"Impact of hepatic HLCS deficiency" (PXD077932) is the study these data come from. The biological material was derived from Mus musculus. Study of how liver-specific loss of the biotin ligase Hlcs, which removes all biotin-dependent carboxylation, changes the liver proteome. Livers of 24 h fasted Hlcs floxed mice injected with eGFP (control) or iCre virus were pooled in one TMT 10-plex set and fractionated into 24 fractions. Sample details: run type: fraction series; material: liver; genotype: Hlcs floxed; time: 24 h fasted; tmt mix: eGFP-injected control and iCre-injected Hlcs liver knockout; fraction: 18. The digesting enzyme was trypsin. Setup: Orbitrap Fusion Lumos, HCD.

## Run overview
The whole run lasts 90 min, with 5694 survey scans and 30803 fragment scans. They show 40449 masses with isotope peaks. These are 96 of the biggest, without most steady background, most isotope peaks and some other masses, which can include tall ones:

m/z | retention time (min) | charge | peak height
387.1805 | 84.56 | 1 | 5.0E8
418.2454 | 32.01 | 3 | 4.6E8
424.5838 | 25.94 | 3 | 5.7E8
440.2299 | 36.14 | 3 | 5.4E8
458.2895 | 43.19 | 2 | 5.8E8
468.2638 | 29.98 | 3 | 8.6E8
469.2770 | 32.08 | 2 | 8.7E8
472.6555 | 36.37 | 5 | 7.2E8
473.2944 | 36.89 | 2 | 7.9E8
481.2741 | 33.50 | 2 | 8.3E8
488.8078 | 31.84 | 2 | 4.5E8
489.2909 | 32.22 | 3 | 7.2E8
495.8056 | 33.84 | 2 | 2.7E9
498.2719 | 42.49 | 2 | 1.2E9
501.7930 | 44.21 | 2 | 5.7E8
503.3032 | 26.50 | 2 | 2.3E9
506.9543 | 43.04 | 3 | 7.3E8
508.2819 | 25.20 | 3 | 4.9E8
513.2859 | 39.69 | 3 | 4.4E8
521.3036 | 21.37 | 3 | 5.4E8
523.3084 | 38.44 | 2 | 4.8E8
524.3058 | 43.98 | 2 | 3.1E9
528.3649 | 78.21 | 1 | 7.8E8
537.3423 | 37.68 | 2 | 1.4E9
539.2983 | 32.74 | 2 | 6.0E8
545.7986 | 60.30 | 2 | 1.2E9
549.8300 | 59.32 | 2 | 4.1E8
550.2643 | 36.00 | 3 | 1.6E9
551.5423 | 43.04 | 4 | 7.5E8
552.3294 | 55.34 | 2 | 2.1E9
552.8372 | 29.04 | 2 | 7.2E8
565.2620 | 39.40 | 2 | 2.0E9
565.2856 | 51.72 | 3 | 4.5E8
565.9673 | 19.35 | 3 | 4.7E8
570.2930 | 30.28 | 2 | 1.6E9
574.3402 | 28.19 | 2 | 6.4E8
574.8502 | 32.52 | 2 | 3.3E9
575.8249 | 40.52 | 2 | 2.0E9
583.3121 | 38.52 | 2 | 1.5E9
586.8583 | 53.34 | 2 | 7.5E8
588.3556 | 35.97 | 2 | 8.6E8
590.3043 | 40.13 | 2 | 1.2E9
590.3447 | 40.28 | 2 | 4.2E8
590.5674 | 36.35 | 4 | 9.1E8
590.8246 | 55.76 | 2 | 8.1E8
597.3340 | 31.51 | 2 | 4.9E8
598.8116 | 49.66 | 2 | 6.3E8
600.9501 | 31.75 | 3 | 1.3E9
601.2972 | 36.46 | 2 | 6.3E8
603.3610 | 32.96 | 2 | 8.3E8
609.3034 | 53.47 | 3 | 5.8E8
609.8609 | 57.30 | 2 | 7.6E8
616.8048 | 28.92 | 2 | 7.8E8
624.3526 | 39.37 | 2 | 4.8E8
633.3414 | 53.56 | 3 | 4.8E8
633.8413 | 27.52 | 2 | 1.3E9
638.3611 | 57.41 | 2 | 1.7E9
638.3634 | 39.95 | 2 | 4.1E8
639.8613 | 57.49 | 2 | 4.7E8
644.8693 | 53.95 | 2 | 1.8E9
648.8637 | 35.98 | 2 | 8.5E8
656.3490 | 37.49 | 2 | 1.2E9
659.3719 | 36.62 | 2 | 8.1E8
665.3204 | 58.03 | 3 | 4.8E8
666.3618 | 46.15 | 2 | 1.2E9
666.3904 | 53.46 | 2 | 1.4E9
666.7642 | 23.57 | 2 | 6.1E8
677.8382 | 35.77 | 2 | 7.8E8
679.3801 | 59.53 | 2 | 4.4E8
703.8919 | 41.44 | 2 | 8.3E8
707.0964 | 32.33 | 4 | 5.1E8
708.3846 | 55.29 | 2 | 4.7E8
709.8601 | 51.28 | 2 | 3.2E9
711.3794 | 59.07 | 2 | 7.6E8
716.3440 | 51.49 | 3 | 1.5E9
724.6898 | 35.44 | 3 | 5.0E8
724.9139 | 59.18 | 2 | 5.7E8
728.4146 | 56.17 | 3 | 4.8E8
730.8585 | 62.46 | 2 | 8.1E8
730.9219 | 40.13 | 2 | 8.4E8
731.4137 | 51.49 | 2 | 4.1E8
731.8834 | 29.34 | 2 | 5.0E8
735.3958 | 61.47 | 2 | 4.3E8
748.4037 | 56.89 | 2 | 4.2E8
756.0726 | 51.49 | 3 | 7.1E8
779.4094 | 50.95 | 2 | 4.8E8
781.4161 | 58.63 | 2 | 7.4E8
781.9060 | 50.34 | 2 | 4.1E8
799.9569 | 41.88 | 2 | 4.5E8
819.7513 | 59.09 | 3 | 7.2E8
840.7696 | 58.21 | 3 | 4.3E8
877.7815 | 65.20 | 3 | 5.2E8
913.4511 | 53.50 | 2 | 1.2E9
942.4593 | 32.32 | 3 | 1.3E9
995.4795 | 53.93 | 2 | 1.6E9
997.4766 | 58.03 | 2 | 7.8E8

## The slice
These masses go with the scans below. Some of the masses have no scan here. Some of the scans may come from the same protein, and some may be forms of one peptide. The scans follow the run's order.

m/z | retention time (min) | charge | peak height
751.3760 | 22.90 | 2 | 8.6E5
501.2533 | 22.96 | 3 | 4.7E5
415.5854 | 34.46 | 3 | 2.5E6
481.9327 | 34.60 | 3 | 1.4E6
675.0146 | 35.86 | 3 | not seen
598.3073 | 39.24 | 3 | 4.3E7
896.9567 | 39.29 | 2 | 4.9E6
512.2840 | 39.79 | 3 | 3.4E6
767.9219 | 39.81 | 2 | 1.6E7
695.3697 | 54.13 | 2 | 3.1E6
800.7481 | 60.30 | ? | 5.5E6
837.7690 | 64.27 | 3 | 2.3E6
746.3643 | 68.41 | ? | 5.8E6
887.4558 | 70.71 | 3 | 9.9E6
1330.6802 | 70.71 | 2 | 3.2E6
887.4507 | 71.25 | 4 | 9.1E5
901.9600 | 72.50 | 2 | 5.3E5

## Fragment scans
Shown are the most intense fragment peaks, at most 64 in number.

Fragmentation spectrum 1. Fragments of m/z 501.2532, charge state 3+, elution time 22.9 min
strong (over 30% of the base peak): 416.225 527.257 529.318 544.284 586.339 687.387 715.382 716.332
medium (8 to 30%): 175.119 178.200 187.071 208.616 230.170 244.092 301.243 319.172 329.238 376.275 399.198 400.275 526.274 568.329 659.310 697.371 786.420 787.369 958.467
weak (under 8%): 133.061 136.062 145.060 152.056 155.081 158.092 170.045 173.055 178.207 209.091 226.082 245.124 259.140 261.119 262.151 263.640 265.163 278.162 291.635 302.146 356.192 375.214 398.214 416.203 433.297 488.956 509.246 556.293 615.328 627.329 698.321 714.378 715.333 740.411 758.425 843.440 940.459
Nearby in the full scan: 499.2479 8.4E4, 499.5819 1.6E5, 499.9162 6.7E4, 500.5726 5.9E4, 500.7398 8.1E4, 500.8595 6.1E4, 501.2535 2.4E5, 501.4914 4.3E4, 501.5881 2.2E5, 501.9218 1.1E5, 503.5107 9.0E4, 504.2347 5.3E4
Interpretation: [+229.1629]-VAEGEAGDQPGSR
Probability correct: 99%
Ion assignments:
m/z 715.382: b5
m/z 416.225: y4
m/z 586.339: b4
m/z 529.318: b3
m/z 716.332: y7
m/z 687.387: a5
m/z 544.284: y5
m/z 527.257: y5-17
m/z 400.275: b2
m/z 329.238: b1
m/z 399.198: y4-17
m/z 787.369: y8
m/z 319.172: y3
m/z 230.170: intact tag
m/z 958.467: b8
m/z 659.310: y6
m/z 786.420: b6
m/z 301.243: a1
m/z 208.616: y4^2+
m/z 244.092: DQ internal
m/z 175.119: y1
m/z 187.071: EG internal
m/z 568.329: b4-18
m/z 526.274: y5-18
m/z 697.371: b5-18
m/z 843.440: b7
m/z 158.092: y1-17
m/z 173.055: GD internal
m/z 155.081: PG internal
m/z 263.640: y5-18^2+
m/z 302.146: y3-17
m/z 398.214: y4-18
m/z 758.425: a6
m/z 698.321: y7-18
m/z 145.060: GS internal
m/z 245.124: y2-17
m/z 940.459: b8-18
m/z 262.151: y2

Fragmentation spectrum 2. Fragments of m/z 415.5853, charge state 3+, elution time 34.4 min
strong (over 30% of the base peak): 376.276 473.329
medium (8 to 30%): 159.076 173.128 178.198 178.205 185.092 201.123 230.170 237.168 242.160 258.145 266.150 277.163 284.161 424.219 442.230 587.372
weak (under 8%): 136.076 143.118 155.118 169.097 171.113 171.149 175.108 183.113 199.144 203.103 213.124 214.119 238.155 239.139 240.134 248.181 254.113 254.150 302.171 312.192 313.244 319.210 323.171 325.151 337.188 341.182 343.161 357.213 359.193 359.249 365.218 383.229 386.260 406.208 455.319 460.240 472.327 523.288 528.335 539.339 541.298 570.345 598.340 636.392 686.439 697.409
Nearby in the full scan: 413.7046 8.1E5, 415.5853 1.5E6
Interpretation: SAVTTVVNPK[+229.1629]
Probability correct: 99%
Ion assignments:
m/z 473.329: y2
m/z 376.276: y1
m/z 230.170: intact tag
m/z 237.168: y2^2+
m/z 284.161: VTT-18 internal
m/z 185.092: TT-18 internal
m/z 159.076: b2
m/z 258.145: b3
m/z 587.372: y3
m/z 173.128: VT-28 internal
m/z 442.230: b5-18
m/z 201.123: VT internal
m/z 183.113: VT-18 internal
m/z 240.134: b3-18
m/z 341.182: b4-18
m/z 203.103: TT internal
m/z 686.439: y4
m/z 214.119: VN internal
m/z 143.118: AV-28 internal
m/z 359.193: b4
m/z 175.108: TT-28 internal
m/z 171.149: VV-28 internal
m/z 541.298: b6-18
m/z 302.171: VTT internal
m/z 359.249: y1-17
m/z 171.113: AV internal
m/z 460.240: b5
m/z 199.144: VV internal
m/z 455.319: y2-18
m/z 570.345: y3-17

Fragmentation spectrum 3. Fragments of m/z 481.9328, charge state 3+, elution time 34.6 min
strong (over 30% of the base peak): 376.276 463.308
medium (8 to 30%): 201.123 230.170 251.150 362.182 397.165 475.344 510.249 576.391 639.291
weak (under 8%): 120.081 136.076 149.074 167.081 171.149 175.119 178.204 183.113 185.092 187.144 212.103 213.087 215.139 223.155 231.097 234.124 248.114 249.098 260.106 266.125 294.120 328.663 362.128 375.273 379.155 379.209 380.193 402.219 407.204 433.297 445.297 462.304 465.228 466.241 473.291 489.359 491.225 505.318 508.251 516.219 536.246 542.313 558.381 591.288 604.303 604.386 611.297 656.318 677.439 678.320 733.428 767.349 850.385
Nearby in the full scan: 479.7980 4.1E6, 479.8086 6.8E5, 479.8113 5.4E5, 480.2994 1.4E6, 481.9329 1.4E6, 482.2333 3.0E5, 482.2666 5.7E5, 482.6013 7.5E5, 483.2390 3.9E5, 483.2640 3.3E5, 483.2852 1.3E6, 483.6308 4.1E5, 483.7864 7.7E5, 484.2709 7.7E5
Interpretation: MQHLEQTLSK[+229.1629]
Probability correct: 99%
Ion assignments:
m/z 463.308: y2
m/z 376.276: y1
m/z 397.165: b3
m/z 230.170: intact tag
m/z 576.391: y3
m/z 639.291: b5
m/z 251.150: HL internal
m/z 510.249: b4
m/z 362.182: HLE-18 internal
m/z 201.123: LS internal
m/z 767.349: b6
m/z 850.385: b7-18
m/z 677.439: y4
m/z 223.155: y2-18^2+
m/z 187.144: TL-28 internal
m/z 508.251: QHLE internal
m/z 379.155: b3-18
m/z 380.193: HLE internal
m/z 445.297: y2-18
m/z 379.209: QHL internal
m/z 266.125: QH internal
m/z 611.297: a5
m/z 183.113: LS-18 internal
m/z 260.106: b2
m/z 558.381: y3-18
m/z 215.139: TL internal

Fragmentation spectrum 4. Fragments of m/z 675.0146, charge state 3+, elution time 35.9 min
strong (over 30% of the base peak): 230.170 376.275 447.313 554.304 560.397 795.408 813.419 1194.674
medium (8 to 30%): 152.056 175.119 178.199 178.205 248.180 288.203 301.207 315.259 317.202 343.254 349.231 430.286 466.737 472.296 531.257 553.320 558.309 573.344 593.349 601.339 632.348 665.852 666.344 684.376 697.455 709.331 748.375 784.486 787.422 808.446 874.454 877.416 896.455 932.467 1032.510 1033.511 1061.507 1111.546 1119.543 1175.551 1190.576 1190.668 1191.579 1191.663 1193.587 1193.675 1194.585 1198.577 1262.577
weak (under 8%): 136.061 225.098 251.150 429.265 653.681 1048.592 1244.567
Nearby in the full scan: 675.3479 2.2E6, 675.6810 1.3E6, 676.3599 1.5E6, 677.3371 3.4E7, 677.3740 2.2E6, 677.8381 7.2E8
Interpretation: [+229.1629]-IEEM[+15.9949]EM[+15.9949]TNSHLAK[+229.1629]
Probability correct: 99%
Ion assignments:
m/z 447.313: y2
m/z 560.397: y3
m/z 230.170: intact tag
m/z 376.275: y1
m/z 813.419: b5-64
m/z 697.455: y4
m/z 601.339: b3
m/z 877.416: b5
m/z 1061.507: b7-64
m/z 472.296: b2
m/z 784.486: y5
m/z 748.375: b4
m/z 684.376: b4-64
m/z 1262.577: b9-64
m/z 1175.551: b8-64
m/z 349.231: y4^2+
m/z 315.259: a1
m/z 343.254: b1
m/z 573.344: a3
m/z 430.286: y2-17
m/z 653.681: prec-64^3+

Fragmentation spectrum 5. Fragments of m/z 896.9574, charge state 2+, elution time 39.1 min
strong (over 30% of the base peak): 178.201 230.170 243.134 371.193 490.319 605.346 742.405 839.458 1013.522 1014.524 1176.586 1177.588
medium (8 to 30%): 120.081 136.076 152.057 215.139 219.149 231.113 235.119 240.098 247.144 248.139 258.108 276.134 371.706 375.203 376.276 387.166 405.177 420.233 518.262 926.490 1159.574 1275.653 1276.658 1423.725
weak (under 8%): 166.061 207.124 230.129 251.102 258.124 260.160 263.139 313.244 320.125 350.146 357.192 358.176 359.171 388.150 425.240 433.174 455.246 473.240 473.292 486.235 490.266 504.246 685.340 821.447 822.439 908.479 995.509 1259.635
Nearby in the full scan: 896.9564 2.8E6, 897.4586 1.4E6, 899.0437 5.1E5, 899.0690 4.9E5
Interpretation: IEQFVYSSPHDNK[+229.1629]
Probability correct: 99%
Ion assignments:
m/z 839.458: y5
m/z 490.319: y2
m/z 371.193: b3
m/z 605.346: y3
m/z 230.170: intact tag
m/z 1014.524: y7 isotope
m/z 1176.586: y8
m/z 243.134: b2
m/z 1013.522: y7
m/z 742.405: y4
m/z 276.134: QF internal
m/z 258.108: EQ internal
m/z 926.490: y6
m/z 376.276: y1
m/z 248.139: QF-28 internal
m/z 215.139: a2
m/z 240.098: EQ-18 internal
m/z 387.166: EQF-18 internal
m/z 405.177: EQF internal
m/z 375.203: QFV internal
m/z 120.081: Imm-F
m/z 136.076: Imm-Y
m/z 518.262: b4
m/z 1275.653: y9
m/z 235.119: PH internal
m/z 219.149: FV-28 internal
m/z 247.144: FV internal
m/z 473.292: y2-17
m/z 490.266: a4
m/z 350.146: PHD internal
m/z 822.439: y5-17
m/z 821.447: y5-18
m/z 207.124: PH-28 internal
m/z 995.509: y7-18
m/z 504.246: EQFV internal
m/z 908.479: y6-18
m/z 263.139: VY internal
m/z 251.102: YS internal

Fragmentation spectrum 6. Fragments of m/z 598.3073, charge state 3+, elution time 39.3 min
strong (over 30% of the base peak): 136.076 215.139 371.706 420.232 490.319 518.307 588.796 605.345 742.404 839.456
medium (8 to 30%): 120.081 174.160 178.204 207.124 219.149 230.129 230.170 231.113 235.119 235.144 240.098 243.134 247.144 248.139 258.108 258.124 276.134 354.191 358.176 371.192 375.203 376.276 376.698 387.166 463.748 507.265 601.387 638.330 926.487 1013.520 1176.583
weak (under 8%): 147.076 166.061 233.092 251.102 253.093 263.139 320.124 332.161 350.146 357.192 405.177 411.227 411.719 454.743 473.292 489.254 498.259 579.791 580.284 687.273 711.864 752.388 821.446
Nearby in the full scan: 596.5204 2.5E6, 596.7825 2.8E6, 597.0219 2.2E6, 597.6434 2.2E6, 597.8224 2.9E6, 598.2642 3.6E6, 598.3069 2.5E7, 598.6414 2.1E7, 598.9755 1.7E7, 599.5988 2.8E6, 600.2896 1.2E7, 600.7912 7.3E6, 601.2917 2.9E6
Same neutral mass as scan 5, in a different charge state and at about the same time. The peaks in common include scan 5's y1, y2, y3, y4, y5, y6, y7 and y8.
Interpretation: IEQFVYSSPHDNK[+229.1629]
Probability correct: 99%
Ion assignments:
m/z 605.345: y3
m/z 839.456: y5
m/z 420.232: y5^2+
m/z 371.706: y4^2+
m/z 490.319: y2
m/z 742.404: y4
m/z 215.139: a2
m/z 136.076: Imm-Y
m/z 588.796: y8^2+
m/z 1013.520: y7
m/z 243.134: b2
m/z 230.170: intact tag
m/z 926.487: y6
m/z 1176.583: y8
m/z 235.119: PH internal
m/z 120.081: Imm-F
m/z 240.098: EQ-18 internal
m/z 376.276: y1
m/z 248.139: QF-28 internal
m/z 371.192: b3
m/z 219.149: FV-28 internal
m/z 507.265: y7^2+
m/z 258.108: EQ internal
m/z 276.134: QF internal
m/z 638.330: y9^2+
m/z 247.144: FV internal
m/z 387.166: EQF-18 internal
m/z 235.144: VY-28 internal
m/z 463.748: y6^2+
m/z 375.203: QFV internal
m/z 207.124: PH-28 internal
m/z 411.227: y5-18^2+
m/z 454.743: y6-18^2+
m/z 473.292: y2-17
m/z 253.093: HD internal
m/z 233.092: YS-18 internal
m/z 405.177: EQF internal
m/z 350.146: PHD internal
m/z 263.139: VY internal
m/z 821.446: y5-18
m/z 498.259: y7-18^2+
m/z 411.719: y5-17^2+
m/z 711.864: y10^2+
m/z 579.791: y8-18^2+
m/z 251.102: YS internal
m/z 580.284: y8-17^2+

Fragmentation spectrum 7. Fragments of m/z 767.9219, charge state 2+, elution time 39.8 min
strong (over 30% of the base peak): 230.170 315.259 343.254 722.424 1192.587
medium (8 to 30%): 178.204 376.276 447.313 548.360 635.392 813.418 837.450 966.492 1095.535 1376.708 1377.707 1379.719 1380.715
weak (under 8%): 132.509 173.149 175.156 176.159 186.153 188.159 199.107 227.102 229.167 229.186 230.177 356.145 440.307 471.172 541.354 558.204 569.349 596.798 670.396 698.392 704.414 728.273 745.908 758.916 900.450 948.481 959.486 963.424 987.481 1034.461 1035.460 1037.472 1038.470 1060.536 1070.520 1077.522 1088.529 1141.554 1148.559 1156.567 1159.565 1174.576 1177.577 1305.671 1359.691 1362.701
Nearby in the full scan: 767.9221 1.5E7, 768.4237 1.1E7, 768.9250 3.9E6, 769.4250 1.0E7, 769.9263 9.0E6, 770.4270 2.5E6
Interpretation: [+229.1629]-LPEEDSSTAK[+229.1629]
Probability correct: 99%
Ion assignments:
m/z 230.170: intact tag
m/z 1192.587: y9
m/z 343.254: b1
m/z 315.259: a1
m/z 722.424: y5
m/z 376.276: y1
m/z 813.418: b5
m/z 966.492: y7
m/z 837.450: y6
m/z 447.313: y2
m/z 548.360: y3
m/z 635.392: y4
m/z 1095.535: y8
m/z 1174.576: y9-18
m/z 471.172: PEED internal
m/z 227.102: PE internal
m/z 569.349: b3
m/z 356.145: PEE internal
m/z 1088.529: b8
m/z 758.916: prec-18^2+
m/z 199.107: PE-28 internal
m/z 698.392: b4
m/z 900.450: b6
m/z 1159.565: b9
m/z 948.481: y7-18
m/z 987.481: b7
m/z 596.798: y9^2+
m/z 541.354: a3
m/z 704.414: y5-18
m/z 670.396: a4
m/z 558.204: PEEDS internal
m/z 1060.536: a8
m/z 1070.520: b8-18
m/z 959.486: a7
m/z 1077.522: y8-18
m/z 440.307: b2
m/z 1141.554: b9-18

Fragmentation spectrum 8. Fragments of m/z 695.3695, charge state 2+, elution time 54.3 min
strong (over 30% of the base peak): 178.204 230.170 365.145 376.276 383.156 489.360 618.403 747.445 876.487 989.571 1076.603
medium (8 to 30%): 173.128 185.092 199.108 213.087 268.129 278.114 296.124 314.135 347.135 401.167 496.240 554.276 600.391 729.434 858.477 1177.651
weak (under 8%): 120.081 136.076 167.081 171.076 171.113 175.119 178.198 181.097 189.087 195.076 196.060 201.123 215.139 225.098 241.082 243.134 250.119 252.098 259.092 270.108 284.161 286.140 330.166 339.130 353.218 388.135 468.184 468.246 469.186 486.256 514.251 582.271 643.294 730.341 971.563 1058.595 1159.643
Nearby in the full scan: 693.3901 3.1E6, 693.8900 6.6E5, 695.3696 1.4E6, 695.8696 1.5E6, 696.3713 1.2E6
Interpretation: DPTSLEEEIK[+229.1629]
Probability correct: 99%
Ion assignments:
m/z 876.487: y5
m/z 376.276: y1
m/z 747.445: y4
m/z 489.360: y2
m/z 618.403: y3
m/z 1076.603: y7
m/z 989.571: y6
m/z 383.156: b4-18
m/z 230.170: intact tag
m/z 185.092: a2
m/z 858.477: y5-18
m/z 296.124: b3-18
m/z 213.087: b2
m/z 314.135: b3
m/z 729.434: y4-18
m/z 496.240: b5-18
m/z 1177.651: y8
m/z 401.167: b4
m/z 173.128: SL-28 internal
m/z 600.391: y3-18
m/z 199.108: PT internal
m/z 171.113: PT-28 internal
m/z 201.123: SL internal
m/z 286.140: a3
m/z 259.092: EE internal
m/z 514.251: b5
m/z 1058.595: y7-18
m/z 241.082: EE-18 internal
m/z 181.097: PT-18 internal
m/z 171.076: TS-18 internal
m/z 643.294: b6
m/z 215.139: LE-28 internal
m/z 486.256: a5
m/z 388.135: EEE internal
m/z 243.134: LE internal
m/z 195.076: b2-18
m/z 1159.643: y8-18
m/z 189.087: TS internal
m/z 971.563: y6-18
m/z 330.166: SLE internal

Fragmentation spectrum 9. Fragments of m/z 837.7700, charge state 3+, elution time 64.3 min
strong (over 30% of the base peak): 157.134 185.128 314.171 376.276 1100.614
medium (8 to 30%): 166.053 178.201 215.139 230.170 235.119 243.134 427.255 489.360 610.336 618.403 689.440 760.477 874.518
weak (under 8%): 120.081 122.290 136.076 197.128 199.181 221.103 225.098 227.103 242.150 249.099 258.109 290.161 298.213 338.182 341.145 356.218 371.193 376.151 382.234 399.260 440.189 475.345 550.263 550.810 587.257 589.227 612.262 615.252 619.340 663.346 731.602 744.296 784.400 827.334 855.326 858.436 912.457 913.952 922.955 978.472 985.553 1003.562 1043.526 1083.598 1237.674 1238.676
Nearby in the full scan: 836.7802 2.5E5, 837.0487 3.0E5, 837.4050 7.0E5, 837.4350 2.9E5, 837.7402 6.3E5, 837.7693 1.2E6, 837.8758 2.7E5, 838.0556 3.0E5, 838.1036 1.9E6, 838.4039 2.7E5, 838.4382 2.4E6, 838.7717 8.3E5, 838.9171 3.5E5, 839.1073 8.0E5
Interpretation: AIELLQEFSDQHPENAAEIK[+229.1629]
Probability correct: 99%
Ion assignments:
m/z 1100.614: y8
m/z 157.134: a2
m/z 185.128: b2
m/z 314.171: b3
m/z 376.276: y1
m/z 489.360: y2
m/z 243.134: IE internal
m/z 689.440: y4
m/z 427.255: b4
m/z 618.403: y3
m/z 874.518: y6
m/z 230.170: intact tag
m/z 760.477: y5
m/z 215.139: IE-28 internal
m/z 235.119: HP internal
m/z 610.336: y9-18^2+
m/z 1003.562: y7
m/z 356.218: IEL internal
m/z 120.081: Imm-F
m/z 242.150: LQ internal
m/z 1083.598: y8-17
m/z 1238.676: y9 isotope
m/z 258.109: QE internal
m/z 341.145: PEN internal
m/z 784.400: y12^2+
m/z 1237.674: y9
m/z 619.340: y9^2+
m/z 612.262: PENAAE internal
m/z 227.103: PE internal
m/z 985.553: y7-18
m/z 399.260: a4
m/z 371.193: LQE internal
m/z 550.810: y8^2+

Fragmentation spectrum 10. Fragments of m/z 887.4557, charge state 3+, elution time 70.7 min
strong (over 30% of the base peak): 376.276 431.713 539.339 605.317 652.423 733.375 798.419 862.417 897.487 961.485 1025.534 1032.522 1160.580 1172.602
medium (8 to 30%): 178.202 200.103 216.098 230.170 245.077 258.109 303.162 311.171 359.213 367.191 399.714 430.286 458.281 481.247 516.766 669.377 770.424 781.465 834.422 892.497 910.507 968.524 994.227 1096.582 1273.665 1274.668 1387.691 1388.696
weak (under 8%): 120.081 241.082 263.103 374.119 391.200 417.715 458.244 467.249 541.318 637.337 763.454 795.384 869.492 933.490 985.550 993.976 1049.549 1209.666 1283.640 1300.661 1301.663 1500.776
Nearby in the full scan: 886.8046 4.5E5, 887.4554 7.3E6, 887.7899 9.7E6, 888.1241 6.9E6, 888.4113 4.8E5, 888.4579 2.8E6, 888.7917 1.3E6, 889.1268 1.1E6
Interpretation: [+229.1629]-EVM[+15.9949]QEVAQLSQFDEELYK[+229.1629]
Probability correct: 99%
Ion assignments:
m/z 539.339: y2
m/z 862.417: b5
m/z 376.276: y1
m/z 1032.522: b7
m/z 961.485: b6
m/z 652.423: y3
m/z 605.317: b3
m/z 1025.534: y6
m/z 1160.580: b8
m/z 798.419: b5-64
m/z 733.375: b4
m/z 1172.602: y7
m/z 897.487: b6-64
m/z 781.465: y4
m/z 230.170: intact tag
m/z 910.507: y5
m/z 458.281: b2
m/z 968.524: b7-64
m/z 1096.582: b8-64
m/z 1388.696: y9 isotope
m/z 1387.691: y9
m/z 200.103: AQ internal
m/z 359.213: b1
m/z 216.098: SQ internal
m/z 258.109: QE internal
m/z 669.377: b4-64
m/z 892.497: y5-18
m/z 1274.668: b9 isotope
m/z 1273.665: b9
m/z 834.422: a5
m/z 430.286: a2
m/z 245.077: DE internal
m/z 263.103: FD internal
m/z 1301.663: y8 isotope
m/z 541.318: b3-64
m/z 374.119: DEE internal
m/z 933.490: a6
m/z 1283.640: y8-17
m/z 120.081: Imm-F
m/z 1209.666: b9-64
m/z 1300.661: y8
m/z 1500.776: y10
m/z 763.454: y4-18

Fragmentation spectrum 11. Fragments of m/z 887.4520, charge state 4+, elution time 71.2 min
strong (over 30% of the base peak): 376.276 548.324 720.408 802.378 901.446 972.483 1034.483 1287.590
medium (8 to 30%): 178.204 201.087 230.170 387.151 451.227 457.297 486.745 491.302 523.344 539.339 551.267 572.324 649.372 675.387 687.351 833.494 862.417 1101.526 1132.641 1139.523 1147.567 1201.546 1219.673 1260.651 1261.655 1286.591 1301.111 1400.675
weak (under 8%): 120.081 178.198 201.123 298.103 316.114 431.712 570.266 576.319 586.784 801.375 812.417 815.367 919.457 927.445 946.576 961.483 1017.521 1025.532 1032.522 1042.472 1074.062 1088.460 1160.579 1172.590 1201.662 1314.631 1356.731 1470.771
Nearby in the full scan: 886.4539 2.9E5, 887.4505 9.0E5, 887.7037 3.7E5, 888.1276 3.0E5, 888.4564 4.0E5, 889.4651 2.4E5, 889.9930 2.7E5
Interpretation: [+229.1629]-GAVDDDVAEADIISTVEFNHSGELLATGDK[+229.1629]
Probability correct: 99%
Ion assignments:
m/z 802.378: b6
m/z 1287.590: b11
m/z 901.446: b7
m/z 376.276: y1
m/z 972.483: b8
m/z 548.324: y3
m/z 720.408: y5
m/z 649.372: y4
m/z 230.170: intact tag
m/z 201.087: AE internal
m/z 1219.673: y10
m/z 1101.526: b9
m/z 1400.675: b12
m/z 1301.111: b23^2+
m/z 1132.641: y9
m/z 491.302: y2
m/z 572.324: b4
m/z 833.494: y6
m/z 687.351: b5
m/z 387.151: AEAD internal
m/z 457.297: b3
m/z 1356.731: y11
m/z 1017.521: y17^2+
m/z 946.576: y7
m/z 1201.662: y10-18
m/z 298.103: EAD-18 internal
m/z 120.081: Imm-F
m/z 316.114: EAD internal
m/z 1074.062: y18^2+
m/z 201.123: IS internal
m/z 1470.771: y12
Apparently also in the isolation window: [+229.1629]-EVM[+15.9949]QEVAQLSQFDEELYK[+229.1629], 3+, precursor 887.46. Ions: y2 539.339, b5 862.417, b6 961.483, y6 1025.532, b7 1032.522, b8 1160.579

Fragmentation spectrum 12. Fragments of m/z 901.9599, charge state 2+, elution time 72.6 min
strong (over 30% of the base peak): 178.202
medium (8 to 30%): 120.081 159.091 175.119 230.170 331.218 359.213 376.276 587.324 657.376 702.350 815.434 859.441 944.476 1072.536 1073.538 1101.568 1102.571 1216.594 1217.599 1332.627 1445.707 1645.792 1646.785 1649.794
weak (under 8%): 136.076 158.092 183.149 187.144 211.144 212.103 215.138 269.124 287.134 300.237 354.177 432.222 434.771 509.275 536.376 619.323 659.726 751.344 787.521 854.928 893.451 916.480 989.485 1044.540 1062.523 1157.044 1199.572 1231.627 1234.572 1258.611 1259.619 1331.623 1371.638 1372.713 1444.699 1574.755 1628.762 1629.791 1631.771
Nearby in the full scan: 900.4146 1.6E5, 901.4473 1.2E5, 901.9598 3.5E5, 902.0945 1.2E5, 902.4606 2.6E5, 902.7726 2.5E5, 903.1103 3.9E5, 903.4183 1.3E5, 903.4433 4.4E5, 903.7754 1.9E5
Interpretation: [+229.1629]-ELDDLEQWIQER
Probability correct: 99%
Ion assignments:
m/z 175.119: y1
m/z 230.170: intact tag
m/z 702.350: b4
m/z 1072.536: b7
m/z 944.476: b6
m/z 359.213: b1
m/z 1101.568: y8
m/z 587.324: b3
m/z 159.091: Imm-W
m/z 331.218: a1
m/z 1216.594: y9
m/z 815.434: b5
m/z 859.441: y6
m/z 432.222: y3
m/z 1259.619: b8 isotope
m/z 1258.611: b8
m/z 1331.623: y10
m/z 158.092: y1-17
m/z 893.451: prec-17^2+
m/z 287.134: y2-17
m/z 1044.540: a7
m/z 1444.699: y11
m/z 1199.572: y9-17
m/z 916.480: a6

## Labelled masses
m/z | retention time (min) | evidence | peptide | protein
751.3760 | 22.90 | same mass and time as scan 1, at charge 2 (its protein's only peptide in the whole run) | [+229.1629]-VAEGEAGDQPGSR | Toe1 (rests on one peptide)
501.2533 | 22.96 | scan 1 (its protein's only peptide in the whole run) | [+229.1629]-VAEGEAGDQPGSR | Toe1 (rests on one peptide)
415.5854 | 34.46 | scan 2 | SAVTTVVNPK[+229.1629] | Itgb1
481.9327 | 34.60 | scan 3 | MQHLEQTLSK[+229.1629] | Serpina1a (or a close relative)
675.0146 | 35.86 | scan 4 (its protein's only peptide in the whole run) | [+229.1629]-IEEM[+15.9949]EM[+15.9949]TNSHLAK[+229.1629] | Lrrfip2 (rests on one peptide)
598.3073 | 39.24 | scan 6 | IEQFVYSSPHDNK[+229.1629] | Sars1
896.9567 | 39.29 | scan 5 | IEQFVYSSPHDNK[+229.1629] | Sars1
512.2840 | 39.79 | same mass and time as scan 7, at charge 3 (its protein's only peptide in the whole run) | [+229.1629]-LPEEDSSTAK[+229.1629] | Mocs1 (rests on one peptide)
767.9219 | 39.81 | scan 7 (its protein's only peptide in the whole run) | [+229.1629]-LPEEDSSTAK[+229.1629] | Mocs1 (rests on one peptide)
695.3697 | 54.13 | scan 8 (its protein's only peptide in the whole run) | DPTSLEEEIK[+229.1629] | Gpat4 (rests on one peptide)
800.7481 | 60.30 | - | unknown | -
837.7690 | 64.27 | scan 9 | AIELLQEFSDQHPENAAEIK[+229.1629] | Srp72
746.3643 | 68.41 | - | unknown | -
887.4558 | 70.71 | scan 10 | [+229.1629]-EVM[+15.9949]QEVAQLSQFDEELYK[+229.1629] | Sars1
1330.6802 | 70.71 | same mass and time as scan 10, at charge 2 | [+229.1629]-EVM[+15.9949]QEVAQLSQFDEELYK[+229.1629] | Sars1
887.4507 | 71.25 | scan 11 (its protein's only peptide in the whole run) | [+229.1629]-GAVDDDVAEADIISTVEFNHSGELLATGDK[+229.1629] | Ppp2r2a (rests on one peptide)
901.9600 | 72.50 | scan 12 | [+229.1629]-ELDDLEQWIQER | a variant or close relative of Sptbn1

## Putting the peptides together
- Scans 5, 6 and 10: 2 peptides of Serine--tRNA ligase, cytoplasmic (Sars1, P26638). These scans cover residues 232-249 and 324-336 of its 512 residues.